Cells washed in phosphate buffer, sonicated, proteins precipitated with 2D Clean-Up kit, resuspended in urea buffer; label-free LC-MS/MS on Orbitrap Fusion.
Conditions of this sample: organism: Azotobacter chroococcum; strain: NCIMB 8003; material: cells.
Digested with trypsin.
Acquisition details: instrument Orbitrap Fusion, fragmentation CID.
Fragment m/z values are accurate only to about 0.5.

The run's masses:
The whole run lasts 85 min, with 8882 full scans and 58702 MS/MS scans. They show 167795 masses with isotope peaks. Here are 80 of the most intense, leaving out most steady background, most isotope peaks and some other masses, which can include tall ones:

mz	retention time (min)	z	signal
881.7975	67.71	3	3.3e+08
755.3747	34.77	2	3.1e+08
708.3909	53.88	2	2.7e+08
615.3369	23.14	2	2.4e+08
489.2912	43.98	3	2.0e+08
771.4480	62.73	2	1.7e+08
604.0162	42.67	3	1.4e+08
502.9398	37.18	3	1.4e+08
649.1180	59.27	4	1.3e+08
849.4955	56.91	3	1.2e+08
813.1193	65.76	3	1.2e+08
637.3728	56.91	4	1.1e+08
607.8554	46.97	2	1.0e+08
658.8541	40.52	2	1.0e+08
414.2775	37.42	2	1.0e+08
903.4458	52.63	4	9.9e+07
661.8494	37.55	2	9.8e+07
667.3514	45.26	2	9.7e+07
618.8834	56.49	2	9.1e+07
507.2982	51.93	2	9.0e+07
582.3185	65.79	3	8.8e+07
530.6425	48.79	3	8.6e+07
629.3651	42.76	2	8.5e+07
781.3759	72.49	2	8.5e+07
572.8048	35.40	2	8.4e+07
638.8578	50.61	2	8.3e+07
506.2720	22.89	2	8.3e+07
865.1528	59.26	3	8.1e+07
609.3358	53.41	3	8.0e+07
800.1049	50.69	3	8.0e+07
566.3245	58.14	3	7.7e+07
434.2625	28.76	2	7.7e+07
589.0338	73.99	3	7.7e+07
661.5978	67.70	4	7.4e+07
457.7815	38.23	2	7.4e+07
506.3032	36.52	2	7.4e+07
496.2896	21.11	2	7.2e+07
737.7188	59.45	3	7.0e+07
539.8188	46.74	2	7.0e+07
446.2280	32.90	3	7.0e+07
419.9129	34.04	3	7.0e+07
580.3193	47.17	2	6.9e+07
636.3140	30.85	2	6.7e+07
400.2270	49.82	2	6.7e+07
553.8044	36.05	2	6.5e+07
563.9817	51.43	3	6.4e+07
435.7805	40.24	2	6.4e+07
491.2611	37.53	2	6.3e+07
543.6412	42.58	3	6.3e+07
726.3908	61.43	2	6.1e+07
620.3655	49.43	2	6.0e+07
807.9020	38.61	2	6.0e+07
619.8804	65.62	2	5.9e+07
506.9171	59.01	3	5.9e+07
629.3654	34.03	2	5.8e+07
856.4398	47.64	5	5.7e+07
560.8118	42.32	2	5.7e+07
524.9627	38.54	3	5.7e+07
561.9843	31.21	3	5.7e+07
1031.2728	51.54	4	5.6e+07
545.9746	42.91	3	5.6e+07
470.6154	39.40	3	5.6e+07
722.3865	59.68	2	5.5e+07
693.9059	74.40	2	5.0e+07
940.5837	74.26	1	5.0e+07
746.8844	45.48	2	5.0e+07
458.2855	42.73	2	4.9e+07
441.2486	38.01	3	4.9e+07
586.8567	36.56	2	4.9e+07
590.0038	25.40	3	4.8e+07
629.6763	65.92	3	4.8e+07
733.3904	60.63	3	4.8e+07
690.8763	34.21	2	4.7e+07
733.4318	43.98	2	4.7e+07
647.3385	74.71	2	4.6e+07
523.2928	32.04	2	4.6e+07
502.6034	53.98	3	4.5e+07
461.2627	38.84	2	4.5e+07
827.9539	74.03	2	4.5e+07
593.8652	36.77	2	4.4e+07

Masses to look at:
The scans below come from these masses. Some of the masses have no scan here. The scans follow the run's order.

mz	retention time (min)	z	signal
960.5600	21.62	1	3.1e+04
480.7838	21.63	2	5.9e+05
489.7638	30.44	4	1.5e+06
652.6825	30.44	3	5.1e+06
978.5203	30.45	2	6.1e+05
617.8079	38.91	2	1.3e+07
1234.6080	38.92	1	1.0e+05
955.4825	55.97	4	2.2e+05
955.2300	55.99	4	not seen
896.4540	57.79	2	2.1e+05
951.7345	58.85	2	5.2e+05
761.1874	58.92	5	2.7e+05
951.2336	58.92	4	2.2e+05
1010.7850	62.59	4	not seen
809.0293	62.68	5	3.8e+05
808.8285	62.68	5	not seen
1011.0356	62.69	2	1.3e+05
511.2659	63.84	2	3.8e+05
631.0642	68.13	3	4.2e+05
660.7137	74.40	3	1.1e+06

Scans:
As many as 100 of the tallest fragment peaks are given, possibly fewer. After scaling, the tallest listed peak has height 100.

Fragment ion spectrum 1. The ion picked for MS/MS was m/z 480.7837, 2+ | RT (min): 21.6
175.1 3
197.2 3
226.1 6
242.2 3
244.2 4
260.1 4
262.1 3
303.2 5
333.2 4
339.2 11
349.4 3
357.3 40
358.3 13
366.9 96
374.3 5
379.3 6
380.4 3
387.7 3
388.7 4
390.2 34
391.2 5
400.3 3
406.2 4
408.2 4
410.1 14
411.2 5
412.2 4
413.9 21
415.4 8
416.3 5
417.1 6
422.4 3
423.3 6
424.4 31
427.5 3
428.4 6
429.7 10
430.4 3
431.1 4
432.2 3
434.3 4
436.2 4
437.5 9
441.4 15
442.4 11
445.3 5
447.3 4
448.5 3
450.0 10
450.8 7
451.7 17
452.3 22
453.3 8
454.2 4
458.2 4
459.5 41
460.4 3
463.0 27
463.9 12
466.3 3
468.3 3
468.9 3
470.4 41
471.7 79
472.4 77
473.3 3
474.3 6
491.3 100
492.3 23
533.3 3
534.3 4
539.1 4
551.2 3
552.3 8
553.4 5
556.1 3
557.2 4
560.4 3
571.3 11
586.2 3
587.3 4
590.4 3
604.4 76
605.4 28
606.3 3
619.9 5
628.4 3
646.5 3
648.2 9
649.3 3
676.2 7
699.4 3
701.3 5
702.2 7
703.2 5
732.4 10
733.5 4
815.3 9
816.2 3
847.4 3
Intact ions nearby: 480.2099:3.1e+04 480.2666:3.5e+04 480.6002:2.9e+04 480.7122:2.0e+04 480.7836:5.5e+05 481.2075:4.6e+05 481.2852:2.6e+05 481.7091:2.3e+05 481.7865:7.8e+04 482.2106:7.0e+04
Fragment ions:
y1 +R: 175.1
y2 +S: 262.1
y3 +A: 333.2
y4 +G: 390.2
y5 +T: 491.3
y6 +L: 604.4
y7 +K: 732.4
y7^2+: 366.9
y8 +D: 847.4
y8^2+: 424.4
b3 +LDK: 357.3
b4 +L: 470.4
b5 +T: 571.3
b6 +G: 628.4
b7 +A: 699.4
y2-18: 244.2
y5-17: 474.3
y8-18^2+: 415.4
b3-18: 339.2
b4-18: 452.3
p-18^2+: 471.7
b3 13C: 358.3
y4 13C: 391.2
y5 13C: 492.3
y6 13C: 605.4
y7 13C: 733.5
Top hit: LDKLTGASR 0.99

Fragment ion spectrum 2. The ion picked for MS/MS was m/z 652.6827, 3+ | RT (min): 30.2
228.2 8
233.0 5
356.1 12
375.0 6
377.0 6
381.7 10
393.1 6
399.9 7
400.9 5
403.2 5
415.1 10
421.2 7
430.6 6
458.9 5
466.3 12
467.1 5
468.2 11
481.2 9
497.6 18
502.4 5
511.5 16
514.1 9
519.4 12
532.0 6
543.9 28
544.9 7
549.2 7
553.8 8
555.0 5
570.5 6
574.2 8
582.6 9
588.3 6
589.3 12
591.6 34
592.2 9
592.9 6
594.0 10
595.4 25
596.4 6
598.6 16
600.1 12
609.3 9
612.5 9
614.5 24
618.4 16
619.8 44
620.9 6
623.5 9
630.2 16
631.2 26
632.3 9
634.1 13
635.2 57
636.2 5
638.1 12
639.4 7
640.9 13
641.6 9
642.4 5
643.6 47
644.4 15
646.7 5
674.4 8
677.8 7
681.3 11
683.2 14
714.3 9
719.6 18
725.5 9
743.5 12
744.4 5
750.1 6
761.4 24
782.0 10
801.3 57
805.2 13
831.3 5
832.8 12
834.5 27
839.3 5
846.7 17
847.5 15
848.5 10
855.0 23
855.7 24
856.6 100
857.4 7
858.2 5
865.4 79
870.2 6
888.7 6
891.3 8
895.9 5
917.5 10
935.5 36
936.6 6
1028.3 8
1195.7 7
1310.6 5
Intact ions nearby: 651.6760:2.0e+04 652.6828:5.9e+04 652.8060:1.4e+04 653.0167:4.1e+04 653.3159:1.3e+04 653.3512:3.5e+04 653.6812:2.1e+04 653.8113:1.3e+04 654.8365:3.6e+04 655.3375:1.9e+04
Fragment ions:
y5: 591.6
y7 +NE: 834.5
y8 +T: 935.5
y8^2+: 468.2
y10 +PY: 1195.7
y10^2+: 598.6
y12^2+ +KN: 719.6
y13^2+ +Y: 801.3
y14^2+ +Q: 865.4
y15^3+ +K: 619.8
b2 +VK: 228.2
b3 +Q: 356.1
b4 +Y: 519.4
b6 +KN: 761.4
b8^2+ +PY: 511.5
b14^2+: 855.0
b6-18: 743.5
y8 13C: 936.6
Top hit: VKQYKNPYTNETIETK 0.99

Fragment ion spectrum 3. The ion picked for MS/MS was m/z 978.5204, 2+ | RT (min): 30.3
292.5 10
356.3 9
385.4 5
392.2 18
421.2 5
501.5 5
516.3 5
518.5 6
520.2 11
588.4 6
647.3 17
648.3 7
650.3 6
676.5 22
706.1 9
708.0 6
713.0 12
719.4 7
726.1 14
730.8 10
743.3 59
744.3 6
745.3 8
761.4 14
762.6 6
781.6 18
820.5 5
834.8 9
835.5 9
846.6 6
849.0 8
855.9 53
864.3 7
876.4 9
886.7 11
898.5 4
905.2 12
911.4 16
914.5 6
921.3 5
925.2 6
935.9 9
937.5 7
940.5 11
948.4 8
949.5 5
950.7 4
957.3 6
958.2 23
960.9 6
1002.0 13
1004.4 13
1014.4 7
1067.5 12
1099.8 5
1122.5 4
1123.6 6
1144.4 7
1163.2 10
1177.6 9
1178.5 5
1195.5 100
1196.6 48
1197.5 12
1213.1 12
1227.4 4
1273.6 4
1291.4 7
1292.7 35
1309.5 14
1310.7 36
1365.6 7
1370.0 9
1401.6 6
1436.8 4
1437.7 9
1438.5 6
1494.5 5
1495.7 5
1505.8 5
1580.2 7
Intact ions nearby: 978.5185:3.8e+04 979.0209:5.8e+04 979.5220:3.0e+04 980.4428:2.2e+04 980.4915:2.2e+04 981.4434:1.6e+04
Same neutral mass as scan 2, at another charge and at about the same time. Recurring here: scan 2's b3, b6, y10 and y12^2+.
Fragment ions:
y10: 1195.5
y11 +N: 1309.5
y12 +K: 1437.7
y12^2+: 719.4
b3 +VKQ: 356.3
b5 +YK: 647.3
b6 +N: 761.4
b9 +PYT: 1122.5
b11 +NE: 1365.6
y10-18: 1177.6
y11-18: 1291.4
y14-18^2+: 855.9
b6-18: 743.3
b8-17: 1004.4
b5 13C: 648.3
b6 13C: 762.6
y10 13C: 1196.6
y12 13C: 1438.5
Top hit: VKQYKNPYTNETIETK 0.99

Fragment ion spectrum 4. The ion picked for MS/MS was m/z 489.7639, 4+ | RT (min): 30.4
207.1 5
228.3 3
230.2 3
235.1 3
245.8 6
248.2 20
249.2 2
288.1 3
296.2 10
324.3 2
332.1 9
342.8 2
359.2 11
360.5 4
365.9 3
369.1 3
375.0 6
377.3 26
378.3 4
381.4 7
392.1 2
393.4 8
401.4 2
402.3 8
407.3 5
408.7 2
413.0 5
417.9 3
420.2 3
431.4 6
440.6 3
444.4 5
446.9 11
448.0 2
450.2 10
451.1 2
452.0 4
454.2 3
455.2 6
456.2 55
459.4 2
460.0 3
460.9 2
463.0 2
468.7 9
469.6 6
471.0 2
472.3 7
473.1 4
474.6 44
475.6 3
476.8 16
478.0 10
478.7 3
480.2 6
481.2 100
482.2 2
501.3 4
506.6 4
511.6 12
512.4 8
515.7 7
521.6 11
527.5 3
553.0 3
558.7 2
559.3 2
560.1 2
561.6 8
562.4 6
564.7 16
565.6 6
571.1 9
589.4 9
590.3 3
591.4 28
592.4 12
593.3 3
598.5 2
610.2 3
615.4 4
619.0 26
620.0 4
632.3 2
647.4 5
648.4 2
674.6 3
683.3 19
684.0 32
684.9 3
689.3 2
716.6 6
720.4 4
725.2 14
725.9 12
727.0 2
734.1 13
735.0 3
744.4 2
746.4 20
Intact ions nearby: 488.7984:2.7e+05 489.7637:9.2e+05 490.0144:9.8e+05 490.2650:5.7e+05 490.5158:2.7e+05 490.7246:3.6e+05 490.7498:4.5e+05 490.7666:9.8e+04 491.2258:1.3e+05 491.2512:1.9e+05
Same neutral mass as scan 2, in a different charge state and at about the same time. Recurring here: that scan's b2, b8^2+ and y5.
Fragment ions:
y2 +TK: 248.2
y3 +E: 377.3
y5 +TI: 591.4
y5^2+: 296.2
y6 +E: 720.4
y8^2+ +TN: 468.7
b2 +VK: 228.3
b5 +QYK: 647.4
b8^2+ +NPY: 511.6
b10^2+ +TN: 619.0
b11^2+ +E: 683.3
b11^3+: 456.2
b12^2+ +T: 734.1
y3-18: 359.2
y3 13C: 378.3
y5 13C: 592.4
b5 13C: 648.4
Top hit: VKQYKNPYTNETIETK 0.99

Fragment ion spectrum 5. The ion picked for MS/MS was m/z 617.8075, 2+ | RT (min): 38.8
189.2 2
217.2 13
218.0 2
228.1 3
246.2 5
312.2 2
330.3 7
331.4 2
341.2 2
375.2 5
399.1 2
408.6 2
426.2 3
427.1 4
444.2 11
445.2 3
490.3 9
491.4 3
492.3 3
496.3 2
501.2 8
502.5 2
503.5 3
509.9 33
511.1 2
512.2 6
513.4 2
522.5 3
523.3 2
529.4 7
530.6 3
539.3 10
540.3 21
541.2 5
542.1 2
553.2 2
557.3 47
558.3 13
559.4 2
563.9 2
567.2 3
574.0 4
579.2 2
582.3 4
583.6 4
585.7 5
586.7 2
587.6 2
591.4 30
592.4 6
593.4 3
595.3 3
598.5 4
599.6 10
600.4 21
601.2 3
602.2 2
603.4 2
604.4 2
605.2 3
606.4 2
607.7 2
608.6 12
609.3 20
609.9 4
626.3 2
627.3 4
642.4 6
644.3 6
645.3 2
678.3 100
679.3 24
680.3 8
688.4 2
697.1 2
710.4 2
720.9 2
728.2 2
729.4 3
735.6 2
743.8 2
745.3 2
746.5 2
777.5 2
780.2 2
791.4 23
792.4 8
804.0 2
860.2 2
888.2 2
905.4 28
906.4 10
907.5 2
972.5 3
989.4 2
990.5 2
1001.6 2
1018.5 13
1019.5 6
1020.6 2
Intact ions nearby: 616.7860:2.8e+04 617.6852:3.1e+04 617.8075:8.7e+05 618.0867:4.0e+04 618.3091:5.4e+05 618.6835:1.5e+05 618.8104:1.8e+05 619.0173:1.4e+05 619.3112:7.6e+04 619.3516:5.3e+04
Fragment ions:
y2 +AR: 246.2
y3 +E: 375.2
y4 +D: 490.3
y5 +T: 591.4
y6 +S: 678.3
y7 +L: 791.4
y8 +N: 905.4
y9 +L: 1018.5
y9^2+: 509.9
b2 +SE: 217.2
b3 +L: 330.3
b4 +N: 444.2
b5 +L: 557.3
b6 +S: 644.3
b9 +TDE: 989.4
y2-18: 228.1
b4-18: 426.2
b5-18: 539.3
b5-17: 540.3
b6-17: 627.3
b9-17: 972.5
a2: 189.2
a5: 529.4
p-18^2+: 608.6
b4 13C: 445.2
y4 13C: 491.4
b5-17 13C: 541.2
b5 13C: 558.3
y5 13C: 592.4
b6 13C: 645.3
y6 13C: 679.3
y7 13C: 792.4
y8 13C: 906.4
y9 13C: 1019.5
Top hit: SELNLSTDEAR 0.99

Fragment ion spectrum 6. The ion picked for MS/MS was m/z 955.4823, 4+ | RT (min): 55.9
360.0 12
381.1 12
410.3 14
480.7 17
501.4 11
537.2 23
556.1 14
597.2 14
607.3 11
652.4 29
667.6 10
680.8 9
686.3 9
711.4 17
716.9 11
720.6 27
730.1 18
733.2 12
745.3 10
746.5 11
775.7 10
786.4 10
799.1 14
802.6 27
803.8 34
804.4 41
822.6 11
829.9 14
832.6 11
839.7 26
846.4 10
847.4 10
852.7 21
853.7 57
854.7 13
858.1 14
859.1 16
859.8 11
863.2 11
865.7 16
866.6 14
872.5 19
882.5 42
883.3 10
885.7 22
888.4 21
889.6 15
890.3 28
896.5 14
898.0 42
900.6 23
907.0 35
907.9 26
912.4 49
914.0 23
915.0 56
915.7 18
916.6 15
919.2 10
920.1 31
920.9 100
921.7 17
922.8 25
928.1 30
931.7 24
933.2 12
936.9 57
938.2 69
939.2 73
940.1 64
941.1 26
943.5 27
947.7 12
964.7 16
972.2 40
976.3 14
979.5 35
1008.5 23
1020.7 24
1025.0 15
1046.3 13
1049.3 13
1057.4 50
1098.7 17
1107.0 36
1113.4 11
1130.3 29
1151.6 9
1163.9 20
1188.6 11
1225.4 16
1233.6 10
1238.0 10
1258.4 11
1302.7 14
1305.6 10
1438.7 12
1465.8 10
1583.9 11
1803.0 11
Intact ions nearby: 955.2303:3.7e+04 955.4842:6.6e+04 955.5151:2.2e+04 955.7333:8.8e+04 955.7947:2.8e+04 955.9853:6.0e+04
Fragment ions:
y9: 912.4
y19^2+: 972.2
y20^3+ +L: 686.3
y21^2+ +G: 1057.4
y22^2+ +V: 1107.0
y23^2+ +D: 1163.9
y25^2+ +GM: 1258.4
y32^2+: 1583.9
b8: 846.4
b15^2+: 746.5
b16^2+ +D: 804.4
b17^2+ +V: 853.7
b28^3+: 936.9
y4 or y7^2+: 360.0
b6 or b13^2+: 652.4
Top hit: LLATRPHGLISGSGMDVGLPDGQM(ox)GNSEVGHMNLGAGR with an M+1 precursor 0.65; else LLATRPHGLISGSGMDVGLPDGQMGNSEVGHM(ox)NLGAGR with an M+1 precursor 0.15; else LLATRPHGLISGSGMDVGLPDGQM(ox)GN(deam)SEVGHMNLGAGR 0.05

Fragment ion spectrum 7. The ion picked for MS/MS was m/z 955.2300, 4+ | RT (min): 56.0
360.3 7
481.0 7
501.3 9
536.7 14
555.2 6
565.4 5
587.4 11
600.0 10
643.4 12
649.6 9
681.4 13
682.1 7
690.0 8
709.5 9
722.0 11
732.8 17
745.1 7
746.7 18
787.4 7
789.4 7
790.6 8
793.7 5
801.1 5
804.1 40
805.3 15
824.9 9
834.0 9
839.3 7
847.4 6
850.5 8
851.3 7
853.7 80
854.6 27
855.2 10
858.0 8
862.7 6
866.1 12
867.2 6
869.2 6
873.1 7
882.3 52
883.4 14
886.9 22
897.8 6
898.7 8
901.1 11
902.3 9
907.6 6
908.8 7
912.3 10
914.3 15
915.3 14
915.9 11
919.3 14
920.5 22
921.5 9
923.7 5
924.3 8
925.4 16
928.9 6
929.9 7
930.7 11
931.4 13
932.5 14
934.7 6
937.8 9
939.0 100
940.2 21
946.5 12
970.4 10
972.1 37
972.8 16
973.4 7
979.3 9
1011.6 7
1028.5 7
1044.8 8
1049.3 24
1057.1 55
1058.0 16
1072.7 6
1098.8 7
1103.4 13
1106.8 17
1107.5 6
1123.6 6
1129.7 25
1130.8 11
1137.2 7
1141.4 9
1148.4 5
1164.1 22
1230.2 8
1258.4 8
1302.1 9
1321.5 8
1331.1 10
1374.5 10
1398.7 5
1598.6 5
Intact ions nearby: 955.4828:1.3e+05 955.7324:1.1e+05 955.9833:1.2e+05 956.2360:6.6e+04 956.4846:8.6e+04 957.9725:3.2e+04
Fragment ions:
y4: 360.3
y6 +NL: 587.4
y8 +HM: 855.2
y9 +G: 912.3
y10 +V: 1011.6
y14: 1398.7
y17^2+ +GQM(ox): 866.1
y19^2+ +PD: 972.1
y20^2+ +L: 1028.5
y21^2+ +G: 1057.1
y22^2+ +V: 1106.8
y23^2+ +D: 1164.1
y25^2+ +GM: 1258.4
b5: 555.2
b7 +PH: 789.4
b10 +GLI: 1072.7
b10^2+: 536.7
b15^2+: 746.7
b16^2+ +D: 804.1
b17^2+ +V: 853.7
b18^2+ +G: 882.3
b19^2+ +L: 939.0
b21^2+ +PD: 1044.8
b23^2+ +GQ: 1137.2
y11-17: 1123.6
Top hit: LLATRPHGLISGSGMDVGLPDGQM(ox)GNSEVGHMNLGAGR 0.95

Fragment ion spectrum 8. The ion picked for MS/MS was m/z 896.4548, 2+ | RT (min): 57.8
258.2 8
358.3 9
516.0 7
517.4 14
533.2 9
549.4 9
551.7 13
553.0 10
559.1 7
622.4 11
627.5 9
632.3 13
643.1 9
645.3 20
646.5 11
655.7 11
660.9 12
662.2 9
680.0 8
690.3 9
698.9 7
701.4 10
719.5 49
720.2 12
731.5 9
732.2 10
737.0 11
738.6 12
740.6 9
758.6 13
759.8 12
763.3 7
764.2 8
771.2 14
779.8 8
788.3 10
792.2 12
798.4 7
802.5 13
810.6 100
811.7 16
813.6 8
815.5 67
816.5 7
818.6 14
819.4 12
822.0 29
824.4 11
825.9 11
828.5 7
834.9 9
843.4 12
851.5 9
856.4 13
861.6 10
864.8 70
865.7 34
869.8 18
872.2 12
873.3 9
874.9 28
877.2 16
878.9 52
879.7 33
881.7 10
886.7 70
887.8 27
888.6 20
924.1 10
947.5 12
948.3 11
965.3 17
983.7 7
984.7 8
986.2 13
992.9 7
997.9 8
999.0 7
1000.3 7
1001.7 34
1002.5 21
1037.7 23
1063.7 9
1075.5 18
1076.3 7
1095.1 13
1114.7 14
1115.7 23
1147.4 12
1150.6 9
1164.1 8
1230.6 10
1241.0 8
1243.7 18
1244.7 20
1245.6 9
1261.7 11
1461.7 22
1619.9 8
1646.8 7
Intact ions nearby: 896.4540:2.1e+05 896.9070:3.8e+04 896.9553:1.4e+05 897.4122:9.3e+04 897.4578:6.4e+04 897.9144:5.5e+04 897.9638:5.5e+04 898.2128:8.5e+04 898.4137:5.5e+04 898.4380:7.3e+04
Fragment ions:
y5: 517.4
y6 +K: 645.3
y7 +I: 758.6
y8 +G: 815.5
y9 +A: 886.7
y10 +D: 1001.7
y11 +I: 1114.7
y12 +E: 1243.7
y12^2+: 622.4
y13^2+ +D: 680.0
y14^2+ +N: 737.0
y15 +F: 1619.9
y15^2+: 810.6
b5: 549.4
b11: 1147.4
y2-18: 258.2
y6-18: 627.5
y7-18: 740.6
y8-17: 798.4
y10-18: 983.7
a7: 763.3
y8 13C: 816.5
y10 13C: 1002.5
Top hit: GDFNDEIDAGIKAGIEK 0.50; else GDFNDEIDAGLKAGIEK 0.50
Mass alone cannot separate the I and L versions.

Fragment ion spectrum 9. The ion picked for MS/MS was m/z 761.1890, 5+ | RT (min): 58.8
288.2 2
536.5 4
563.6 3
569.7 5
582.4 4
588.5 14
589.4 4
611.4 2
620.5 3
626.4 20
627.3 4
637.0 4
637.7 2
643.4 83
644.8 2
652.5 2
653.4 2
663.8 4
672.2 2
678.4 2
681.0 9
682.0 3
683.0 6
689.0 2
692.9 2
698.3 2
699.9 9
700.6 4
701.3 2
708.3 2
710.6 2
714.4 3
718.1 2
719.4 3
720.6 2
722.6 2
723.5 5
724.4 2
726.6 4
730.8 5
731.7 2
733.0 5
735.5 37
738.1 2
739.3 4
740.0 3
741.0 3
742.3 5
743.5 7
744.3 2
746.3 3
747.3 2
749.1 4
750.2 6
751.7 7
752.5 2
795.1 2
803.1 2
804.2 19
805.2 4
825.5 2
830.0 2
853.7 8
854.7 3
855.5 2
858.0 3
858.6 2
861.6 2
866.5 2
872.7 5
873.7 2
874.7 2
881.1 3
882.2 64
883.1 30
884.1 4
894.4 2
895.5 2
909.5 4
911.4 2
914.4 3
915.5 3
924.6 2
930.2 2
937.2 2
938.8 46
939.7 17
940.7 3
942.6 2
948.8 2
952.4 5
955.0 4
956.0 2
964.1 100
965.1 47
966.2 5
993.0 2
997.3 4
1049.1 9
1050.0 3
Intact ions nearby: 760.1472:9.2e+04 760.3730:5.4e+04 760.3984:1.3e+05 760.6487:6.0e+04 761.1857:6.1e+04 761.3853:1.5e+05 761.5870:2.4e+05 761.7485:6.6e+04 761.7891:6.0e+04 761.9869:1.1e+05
Compared with scan 7, this peptide measures about 15.98 Da lighter. The peaks in common include that scan's b16^2+, b17^2+ and b19^2+. Shifted by that mass, divided by the ion's charge: that scan's y19^2+ to 964.1, y21^2+ to 1049.1.
Fragment ions:
y19^2+: 964.1
y21^2+ +GL: 1049.1
b16^2+: 804.2
b17^2+ +V: 853.7
b19^2+ +GL: 938.8
b19^3+: 626.4
y19^3+ or b13-18^2+: 643.4
b14^2+ or y20^3+: 681.0
y21^3+ or y14^2+: 699.9
b18^2+ or y27^3+: 882.2
Top hit: LLATRPHGLISGSGMDVGLPDGQMGNSEVGHMNLGAGR 0.90

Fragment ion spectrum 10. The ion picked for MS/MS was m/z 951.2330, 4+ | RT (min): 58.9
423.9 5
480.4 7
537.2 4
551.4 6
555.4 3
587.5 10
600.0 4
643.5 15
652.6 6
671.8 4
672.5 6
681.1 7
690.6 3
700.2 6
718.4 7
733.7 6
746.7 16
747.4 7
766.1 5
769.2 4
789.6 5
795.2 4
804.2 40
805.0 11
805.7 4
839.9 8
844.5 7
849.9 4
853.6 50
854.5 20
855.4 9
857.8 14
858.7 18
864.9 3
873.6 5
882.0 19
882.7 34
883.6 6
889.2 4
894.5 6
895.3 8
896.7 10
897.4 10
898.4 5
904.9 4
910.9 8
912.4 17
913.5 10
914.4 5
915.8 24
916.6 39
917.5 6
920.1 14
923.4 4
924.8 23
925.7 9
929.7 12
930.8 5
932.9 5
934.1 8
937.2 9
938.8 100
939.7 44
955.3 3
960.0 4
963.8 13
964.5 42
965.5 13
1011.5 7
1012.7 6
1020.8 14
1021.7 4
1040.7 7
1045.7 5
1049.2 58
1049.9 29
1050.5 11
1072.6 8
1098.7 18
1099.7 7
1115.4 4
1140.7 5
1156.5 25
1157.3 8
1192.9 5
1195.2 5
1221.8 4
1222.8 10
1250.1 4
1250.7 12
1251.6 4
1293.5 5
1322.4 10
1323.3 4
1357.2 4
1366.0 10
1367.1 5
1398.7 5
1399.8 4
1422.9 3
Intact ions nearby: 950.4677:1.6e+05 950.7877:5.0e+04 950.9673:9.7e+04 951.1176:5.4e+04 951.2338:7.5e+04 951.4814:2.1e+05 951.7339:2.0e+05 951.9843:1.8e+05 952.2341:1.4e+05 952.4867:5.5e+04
The same neutral mass as scan 9, in a different charge state and at about the same time. The peaks in common include that scan's b16^2+, b17^2+, b19^2+, y19^2+ and y21^2+.
Fragment ions:
y6: 587.5
y7 +M: 718.4
y9 +GH: 912.4
y11 +EV: 1140.7
y14 +GNS: 1398.7
y17^2+ +GQM: 857.8
y19^2+ +PD: 963.8
y20^2+ +L: 1020.8
y21^2+ +G: 1049.2
y22^2+ +V: 1098.7
y23^2+ +D: 1156.5
y25^2+ +GM: 1250.1
y27^2+ +GS: 1322.4
y28^2+ +S: 1366.0
y28^3+: 910.9
b5: 555.4
b7 +PH: 789.6
b10 +GLI: 1072.6
b15^2+: 746.7
b16^2+ +D: 804.2
b17^2+ +V: 853.6
b19^2+ +GL: 938.8
b19-18^2+: 929.7
b18^2+ or y27^3+: 882.0
y9 13C: 913.5
y14 13C: 1399.8
Top hit: LLATRPHGLISGSGMDVGLPDGQMGNSEVGHMNLGAGR 0.99

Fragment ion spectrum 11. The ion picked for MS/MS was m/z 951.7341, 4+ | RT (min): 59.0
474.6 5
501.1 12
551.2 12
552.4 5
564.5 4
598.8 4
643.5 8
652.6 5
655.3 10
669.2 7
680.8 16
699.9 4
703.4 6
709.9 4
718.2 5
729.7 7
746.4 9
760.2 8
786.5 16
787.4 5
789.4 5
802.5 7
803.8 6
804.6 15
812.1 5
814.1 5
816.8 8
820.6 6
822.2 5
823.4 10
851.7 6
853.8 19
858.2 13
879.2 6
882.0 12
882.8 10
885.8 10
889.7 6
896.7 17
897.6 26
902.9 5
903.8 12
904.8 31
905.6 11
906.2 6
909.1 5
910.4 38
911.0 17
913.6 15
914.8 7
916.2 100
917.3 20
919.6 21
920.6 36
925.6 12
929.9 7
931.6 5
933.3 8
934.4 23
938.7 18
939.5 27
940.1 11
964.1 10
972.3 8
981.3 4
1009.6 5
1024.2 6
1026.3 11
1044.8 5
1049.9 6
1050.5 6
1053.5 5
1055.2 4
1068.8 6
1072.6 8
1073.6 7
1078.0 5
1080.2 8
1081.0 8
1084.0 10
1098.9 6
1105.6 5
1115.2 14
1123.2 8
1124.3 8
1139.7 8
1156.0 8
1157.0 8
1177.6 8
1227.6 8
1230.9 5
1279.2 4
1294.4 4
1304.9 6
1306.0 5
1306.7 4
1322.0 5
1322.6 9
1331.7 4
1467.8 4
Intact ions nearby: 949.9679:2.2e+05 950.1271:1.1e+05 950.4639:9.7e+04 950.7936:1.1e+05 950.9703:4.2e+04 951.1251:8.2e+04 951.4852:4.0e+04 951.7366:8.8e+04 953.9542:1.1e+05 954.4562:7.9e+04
Fragment ions:
y12: 1227.6
y17^2+: 858.2
y19^2+ +PD: 964.1
y23^2+: 1156.0
y28^3+: 911.0
b7: 789.4
b10 +GLI: 1072.6
b15^2+: 746.4
b19^2+: 938.7
b27^2+: 1331.7
y28-18^3+: 904.8
y20^3+ or b14^2+: 680.8
b18^2+ or y27^3+: 882.0
Top hit: LLATRPHGLISGSGMDVGLPDGQMGNSEVGHMNLGAGR with an M+2 precursor 0.85

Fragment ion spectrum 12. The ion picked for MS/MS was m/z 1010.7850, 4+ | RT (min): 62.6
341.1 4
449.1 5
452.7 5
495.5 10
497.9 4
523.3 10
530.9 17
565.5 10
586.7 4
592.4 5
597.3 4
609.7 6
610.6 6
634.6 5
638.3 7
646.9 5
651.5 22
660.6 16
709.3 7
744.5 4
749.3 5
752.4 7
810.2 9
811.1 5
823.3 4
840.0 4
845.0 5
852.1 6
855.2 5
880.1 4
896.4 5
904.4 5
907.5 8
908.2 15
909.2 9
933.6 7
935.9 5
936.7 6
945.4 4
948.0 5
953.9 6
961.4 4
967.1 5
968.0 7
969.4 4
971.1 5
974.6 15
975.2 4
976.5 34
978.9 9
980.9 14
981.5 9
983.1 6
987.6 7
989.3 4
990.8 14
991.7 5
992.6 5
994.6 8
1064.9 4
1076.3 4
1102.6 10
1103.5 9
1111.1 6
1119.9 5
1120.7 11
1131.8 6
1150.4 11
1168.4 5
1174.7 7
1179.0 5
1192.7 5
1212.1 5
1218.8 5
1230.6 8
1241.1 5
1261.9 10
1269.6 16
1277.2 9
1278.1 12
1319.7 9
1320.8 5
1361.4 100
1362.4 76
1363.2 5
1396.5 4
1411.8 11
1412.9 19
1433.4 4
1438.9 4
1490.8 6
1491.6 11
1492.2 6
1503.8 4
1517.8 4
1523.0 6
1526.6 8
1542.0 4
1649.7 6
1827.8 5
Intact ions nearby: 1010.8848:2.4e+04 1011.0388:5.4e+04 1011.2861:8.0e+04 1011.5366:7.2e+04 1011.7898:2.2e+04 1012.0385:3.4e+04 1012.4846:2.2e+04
Fragment ions:
y9: 1102.6
y13: 1503.8
y14^2+ +D: 810.2
y22^2+: 1277.2
y24^2+ +PA: 1361.4
y25^2+ +T: 1411.8
y27^2+ +SA: 1490.8
y27^3+: 994.6
y28^2+ +A: 1526.6
b5: 523.3
b7 +AG: 651.5
b11^2+: 495.5
b12^2+ +A: 530.9
b14 +SA: 1218.8
b15 +T: 1319.7
b15^2+: 660.6
b26^2+: 1269.6
y8-18: 987.6
y24^3+ or b28-18^3+: 908.2
b15 13C: 1320.8
Top hit: KHSGLAGPGAIASATPAPVHEFVLLDSDKAPQNWSIDSR 0.90

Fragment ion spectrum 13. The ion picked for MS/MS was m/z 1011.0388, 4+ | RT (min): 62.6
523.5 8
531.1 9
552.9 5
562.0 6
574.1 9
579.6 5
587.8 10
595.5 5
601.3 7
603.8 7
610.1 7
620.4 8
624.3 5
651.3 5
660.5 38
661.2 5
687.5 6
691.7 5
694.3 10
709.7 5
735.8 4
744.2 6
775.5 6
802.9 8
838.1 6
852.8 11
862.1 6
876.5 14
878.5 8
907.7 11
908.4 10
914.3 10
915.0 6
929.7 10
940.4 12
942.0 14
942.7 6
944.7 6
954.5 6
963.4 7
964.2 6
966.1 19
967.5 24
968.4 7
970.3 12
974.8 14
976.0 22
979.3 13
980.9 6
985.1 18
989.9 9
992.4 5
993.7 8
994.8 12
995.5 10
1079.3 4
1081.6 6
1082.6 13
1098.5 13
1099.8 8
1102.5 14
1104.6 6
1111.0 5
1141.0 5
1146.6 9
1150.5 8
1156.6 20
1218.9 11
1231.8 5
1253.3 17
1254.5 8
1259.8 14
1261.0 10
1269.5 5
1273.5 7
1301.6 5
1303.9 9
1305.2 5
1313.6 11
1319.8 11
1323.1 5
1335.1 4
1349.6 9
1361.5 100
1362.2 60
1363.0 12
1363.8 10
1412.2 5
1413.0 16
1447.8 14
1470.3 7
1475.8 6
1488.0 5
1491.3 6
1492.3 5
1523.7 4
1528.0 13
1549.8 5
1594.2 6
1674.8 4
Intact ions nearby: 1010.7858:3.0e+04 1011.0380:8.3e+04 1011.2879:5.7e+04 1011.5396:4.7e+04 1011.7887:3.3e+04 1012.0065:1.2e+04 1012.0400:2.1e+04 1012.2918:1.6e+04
Fragment ions:
y9: 1102.5
y24^2+: 1361.5
b5: 523.5
b10: 876.5
b12^2+ +IA: 531.1
b14 +SA: 1218.9
b15 +T: 1319.8
b15^2+: 660.5
b17 +PA: 1488.0
b21^2+: 976.0
y10-17: 1156.6
b23^2+ or y31^3+: 1098.5
b27-18^2+ or y23-18^2+: 1303.9
Top hit: KHSGLAGPGAIASATPAPVHEFVLLDSDKAPQNWSIDSR with an M+1 precursor 0.50; else KHSGLAGPGAIASATPAPVHEFVLLDSDKAPQN(deam)WSIDSR 0.35
Either deamidation, or the instrument picked a heavier isotope.

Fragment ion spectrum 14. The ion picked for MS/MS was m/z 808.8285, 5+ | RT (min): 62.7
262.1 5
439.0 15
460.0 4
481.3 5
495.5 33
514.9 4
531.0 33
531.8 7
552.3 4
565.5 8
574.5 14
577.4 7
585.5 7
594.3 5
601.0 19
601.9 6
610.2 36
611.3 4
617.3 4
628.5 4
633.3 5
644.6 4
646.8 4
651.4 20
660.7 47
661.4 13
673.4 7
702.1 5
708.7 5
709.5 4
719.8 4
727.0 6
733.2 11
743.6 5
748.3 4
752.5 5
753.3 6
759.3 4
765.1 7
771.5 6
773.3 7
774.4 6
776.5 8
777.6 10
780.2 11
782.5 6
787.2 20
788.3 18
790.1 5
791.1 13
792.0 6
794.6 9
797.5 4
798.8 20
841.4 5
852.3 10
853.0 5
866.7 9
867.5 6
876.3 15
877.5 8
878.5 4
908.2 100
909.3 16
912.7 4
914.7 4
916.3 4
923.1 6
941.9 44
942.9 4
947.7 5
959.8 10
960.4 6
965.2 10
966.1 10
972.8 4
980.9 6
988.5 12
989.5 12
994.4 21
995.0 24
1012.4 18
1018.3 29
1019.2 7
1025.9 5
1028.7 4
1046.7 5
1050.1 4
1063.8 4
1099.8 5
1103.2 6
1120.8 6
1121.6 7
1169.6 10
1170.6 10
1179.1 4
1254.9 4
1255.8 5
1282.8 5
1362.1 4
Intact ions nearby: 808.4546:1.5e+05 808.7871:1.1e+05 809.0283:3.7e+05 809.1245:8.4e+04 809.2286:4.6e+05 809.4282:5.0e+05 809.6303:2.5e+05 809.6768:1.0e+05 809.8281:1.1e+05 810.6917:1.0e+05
Same neutral mass as scan 12, at another charge and at about the same time. The peaks in common include that scan's b11^2+, b12^2+, b15^2+ and y27^3+.
Fragment ions:
y15^2+: 866.7
y20^2+: 1179.1
y25^3+: 941.9
y26^3+ +A: 965.2
y27^3+ +S: 994.4
b6: 594.3
b8 +GP: 748.3
b10 +GA: 876.3
b11^2+ +I: 495.5
b12^2+ +A: 531.0
b13^2+ +S: 574.5
b14^2+ +A: 610.2
b15^2+ +T: 660.7
b7-18: 633.3
b9-18: 787.2
b7 or y11^2+: 651.4
Top hit: KHSGLAGPGAIASATPAPVHEFVLLDSDKAPQNWSIDSR 0.98

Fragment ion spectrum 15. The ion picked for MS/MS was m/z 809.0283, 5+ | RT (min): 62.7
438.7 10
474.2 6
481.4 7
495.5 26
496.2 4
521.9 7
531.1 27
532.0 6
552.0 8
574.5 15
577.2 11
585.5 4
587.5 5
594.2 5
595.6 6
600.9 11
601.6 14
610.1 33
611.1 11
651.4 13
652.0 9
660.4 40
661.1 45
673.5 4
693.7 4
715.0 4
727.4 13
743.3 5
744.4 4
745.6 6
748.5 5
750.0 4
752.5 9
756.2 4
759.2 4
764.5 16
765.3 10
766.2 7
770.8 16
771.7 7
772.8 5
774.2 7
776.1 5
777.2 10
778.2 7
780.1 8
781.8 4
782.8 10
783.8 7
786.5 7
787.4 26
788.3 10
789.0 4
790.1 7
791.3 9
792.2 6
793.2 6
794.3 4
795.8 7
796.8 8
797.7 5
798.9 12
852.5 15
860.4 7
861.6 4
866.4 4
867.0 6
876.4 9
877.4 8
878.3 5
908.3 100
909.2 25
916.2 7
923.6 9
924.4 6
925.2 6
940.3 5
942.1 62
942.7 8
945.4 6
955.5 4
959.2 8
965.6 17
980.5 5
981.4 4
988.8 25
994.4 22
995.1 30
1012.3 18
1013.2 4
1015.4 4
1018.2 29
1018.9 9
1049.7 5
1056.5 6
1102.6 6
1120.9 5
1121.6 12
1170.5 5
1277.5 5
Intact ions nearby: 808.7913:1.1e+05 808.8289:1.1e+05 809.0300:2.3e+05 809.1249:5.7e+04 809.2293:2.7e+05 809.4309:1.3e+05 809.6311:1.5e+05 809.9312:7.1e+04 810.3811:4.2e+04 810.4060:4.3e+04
Fragment ions:
y5: 577.2
y9: 1102.6
y13^2+: 752.5
y27^3+: 994.4
y28^3+ +A: 1018.2
b6: 594.2
b7 +G: 651.4
b8 +P: 748.5
b10 +GA: 876.4
b10^2+: 438.7
b11^2+ +I: 495.5
b12^2+ +A: 531.1
b13^2+ +S: 574.5
b14^2+ +A: 610.1
b15^2+ +T: 660.4
b9-18: 787.4
b9-18 13C: 788.3
Top hit: KHSGLAGPGAIASATPAPVHEFVLLDSDKAPQNWSIDSR with an M+1 precursor 0.50; else KHSGLAGPGAIASATPAPVHEFVLLDSDKAPQN(deam)WSIDSR 0.25

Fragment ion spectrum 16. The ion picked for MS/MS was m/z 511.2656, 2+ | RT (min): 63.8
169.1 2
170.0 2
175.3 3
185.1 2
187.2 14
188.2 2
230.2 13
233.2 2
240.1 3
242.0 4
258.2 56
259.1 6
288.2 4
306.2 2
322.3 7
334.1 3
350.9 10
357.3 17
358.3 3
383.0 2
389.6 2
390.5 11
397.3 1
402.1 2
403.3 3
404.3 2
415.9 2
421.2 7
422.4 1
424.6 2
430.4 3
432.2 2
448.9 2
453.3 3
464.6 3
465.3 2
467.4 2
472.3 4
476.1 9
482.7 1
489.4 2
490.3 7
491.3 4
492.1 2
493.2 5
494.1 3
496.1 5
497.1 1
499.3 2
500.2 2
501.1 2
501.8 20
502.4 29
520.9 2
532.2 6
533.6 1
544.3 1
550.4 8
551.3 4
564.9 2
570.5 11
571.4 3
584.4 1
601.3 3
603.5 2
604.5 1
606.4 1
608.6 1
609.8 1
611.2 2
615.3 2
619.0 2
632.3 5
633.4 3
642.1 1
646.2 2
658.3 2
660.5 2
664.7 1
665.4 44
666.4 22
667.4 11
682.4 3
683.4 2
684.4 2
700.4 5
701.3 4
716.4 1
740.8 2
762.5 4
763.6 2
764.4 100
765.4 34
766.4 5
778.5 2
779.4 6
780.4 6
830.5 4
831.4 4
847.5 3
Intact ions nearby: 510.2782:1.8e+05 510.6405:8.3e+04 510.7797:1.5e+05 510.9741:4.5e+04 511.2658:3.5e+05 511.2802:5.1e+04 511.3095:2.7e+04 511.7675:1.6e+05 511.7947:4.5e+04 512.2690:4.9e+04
Fragment ions:
y1 +R: 175.3
y2 +F: 322.3
y3 +V: 421.2
y4 +E: 550.4
y5 +D: 665.4
y6 +V: 764.4
y7^2+ +W: 476.1
b2 +AW: 258.2
b3 +V: 357.3
b4 +D: 472.3
b5 +E: 601.3
b6 +V: 700.4
b7 +F: 847.5
b2-18: 240.1
b6-18: 682.4
a2: 230.2
p-18^2+: 502.4
b3 13C: 358.3
y3 13C: 422.4
y4 13C: 551.3
y5 13C: 666.4
y6 13C: 765.4
Top hit: AWVDEVFR 0.99

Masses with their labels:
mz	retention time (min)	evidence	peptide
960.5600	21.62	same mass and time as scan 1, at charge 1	LDKLTGASR
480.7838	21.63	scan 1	LDKLTGASR
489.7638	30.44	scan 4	VKQYKNPYTNETIETK
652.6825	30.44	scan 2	VKQYKNPYTNETIETK
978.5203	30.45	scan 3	VKQYKNPYTNETIETK
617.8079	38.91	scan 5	SELNLSTDEAR
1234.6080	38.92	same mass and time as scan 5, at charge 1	SELNLSTDEAR
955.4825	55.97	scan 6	LLATRPHGLISGSGMDVGLPDGQM(ox)GNSEVGHMNLGAGR with an M+1 precursor (modification uncertain)
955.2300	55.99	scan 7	LLATRPHGLISGSGMDVGLPDGQM(ox)GNSEVGHMNLGAGR
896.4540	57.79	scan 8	GDFNDEIDAGIKAGIEK (I or L uncertain)
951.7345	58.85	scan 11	LLATRPHGLISGSGMDVGLPDGQMGNSEVGHMNLGAGR with an M+2 precursor
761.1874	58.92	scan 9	LLATRPHGLISGSGMDVGLPDGQMGNSEVGHMNLGAGR
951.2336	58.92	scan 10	LLATRPHGLISGSGMDVGLPDGQMGNSEVGHMNLGAGR
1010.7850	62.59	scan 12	KHSGLAGPGAIASATPAPVHEFVLLDSDKAPQNWSIDSR
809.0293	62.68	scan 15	KHSGLAGPGAIASATPAPVHEFVLLDSDKAPQNWSIDSR with an M+1 precursor (uncertain)
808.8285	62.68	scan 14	KHSGLAGPGAIASATPAPVHEFVLLDSDKAPQNWSIDSR
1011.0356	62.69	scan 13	KHSGLAGPGAIASATPAPVHEFVLLDSDKAPQNWSIDSR with an M+1 precursor (uncertain)
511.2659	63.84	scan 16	AWVDEVFR
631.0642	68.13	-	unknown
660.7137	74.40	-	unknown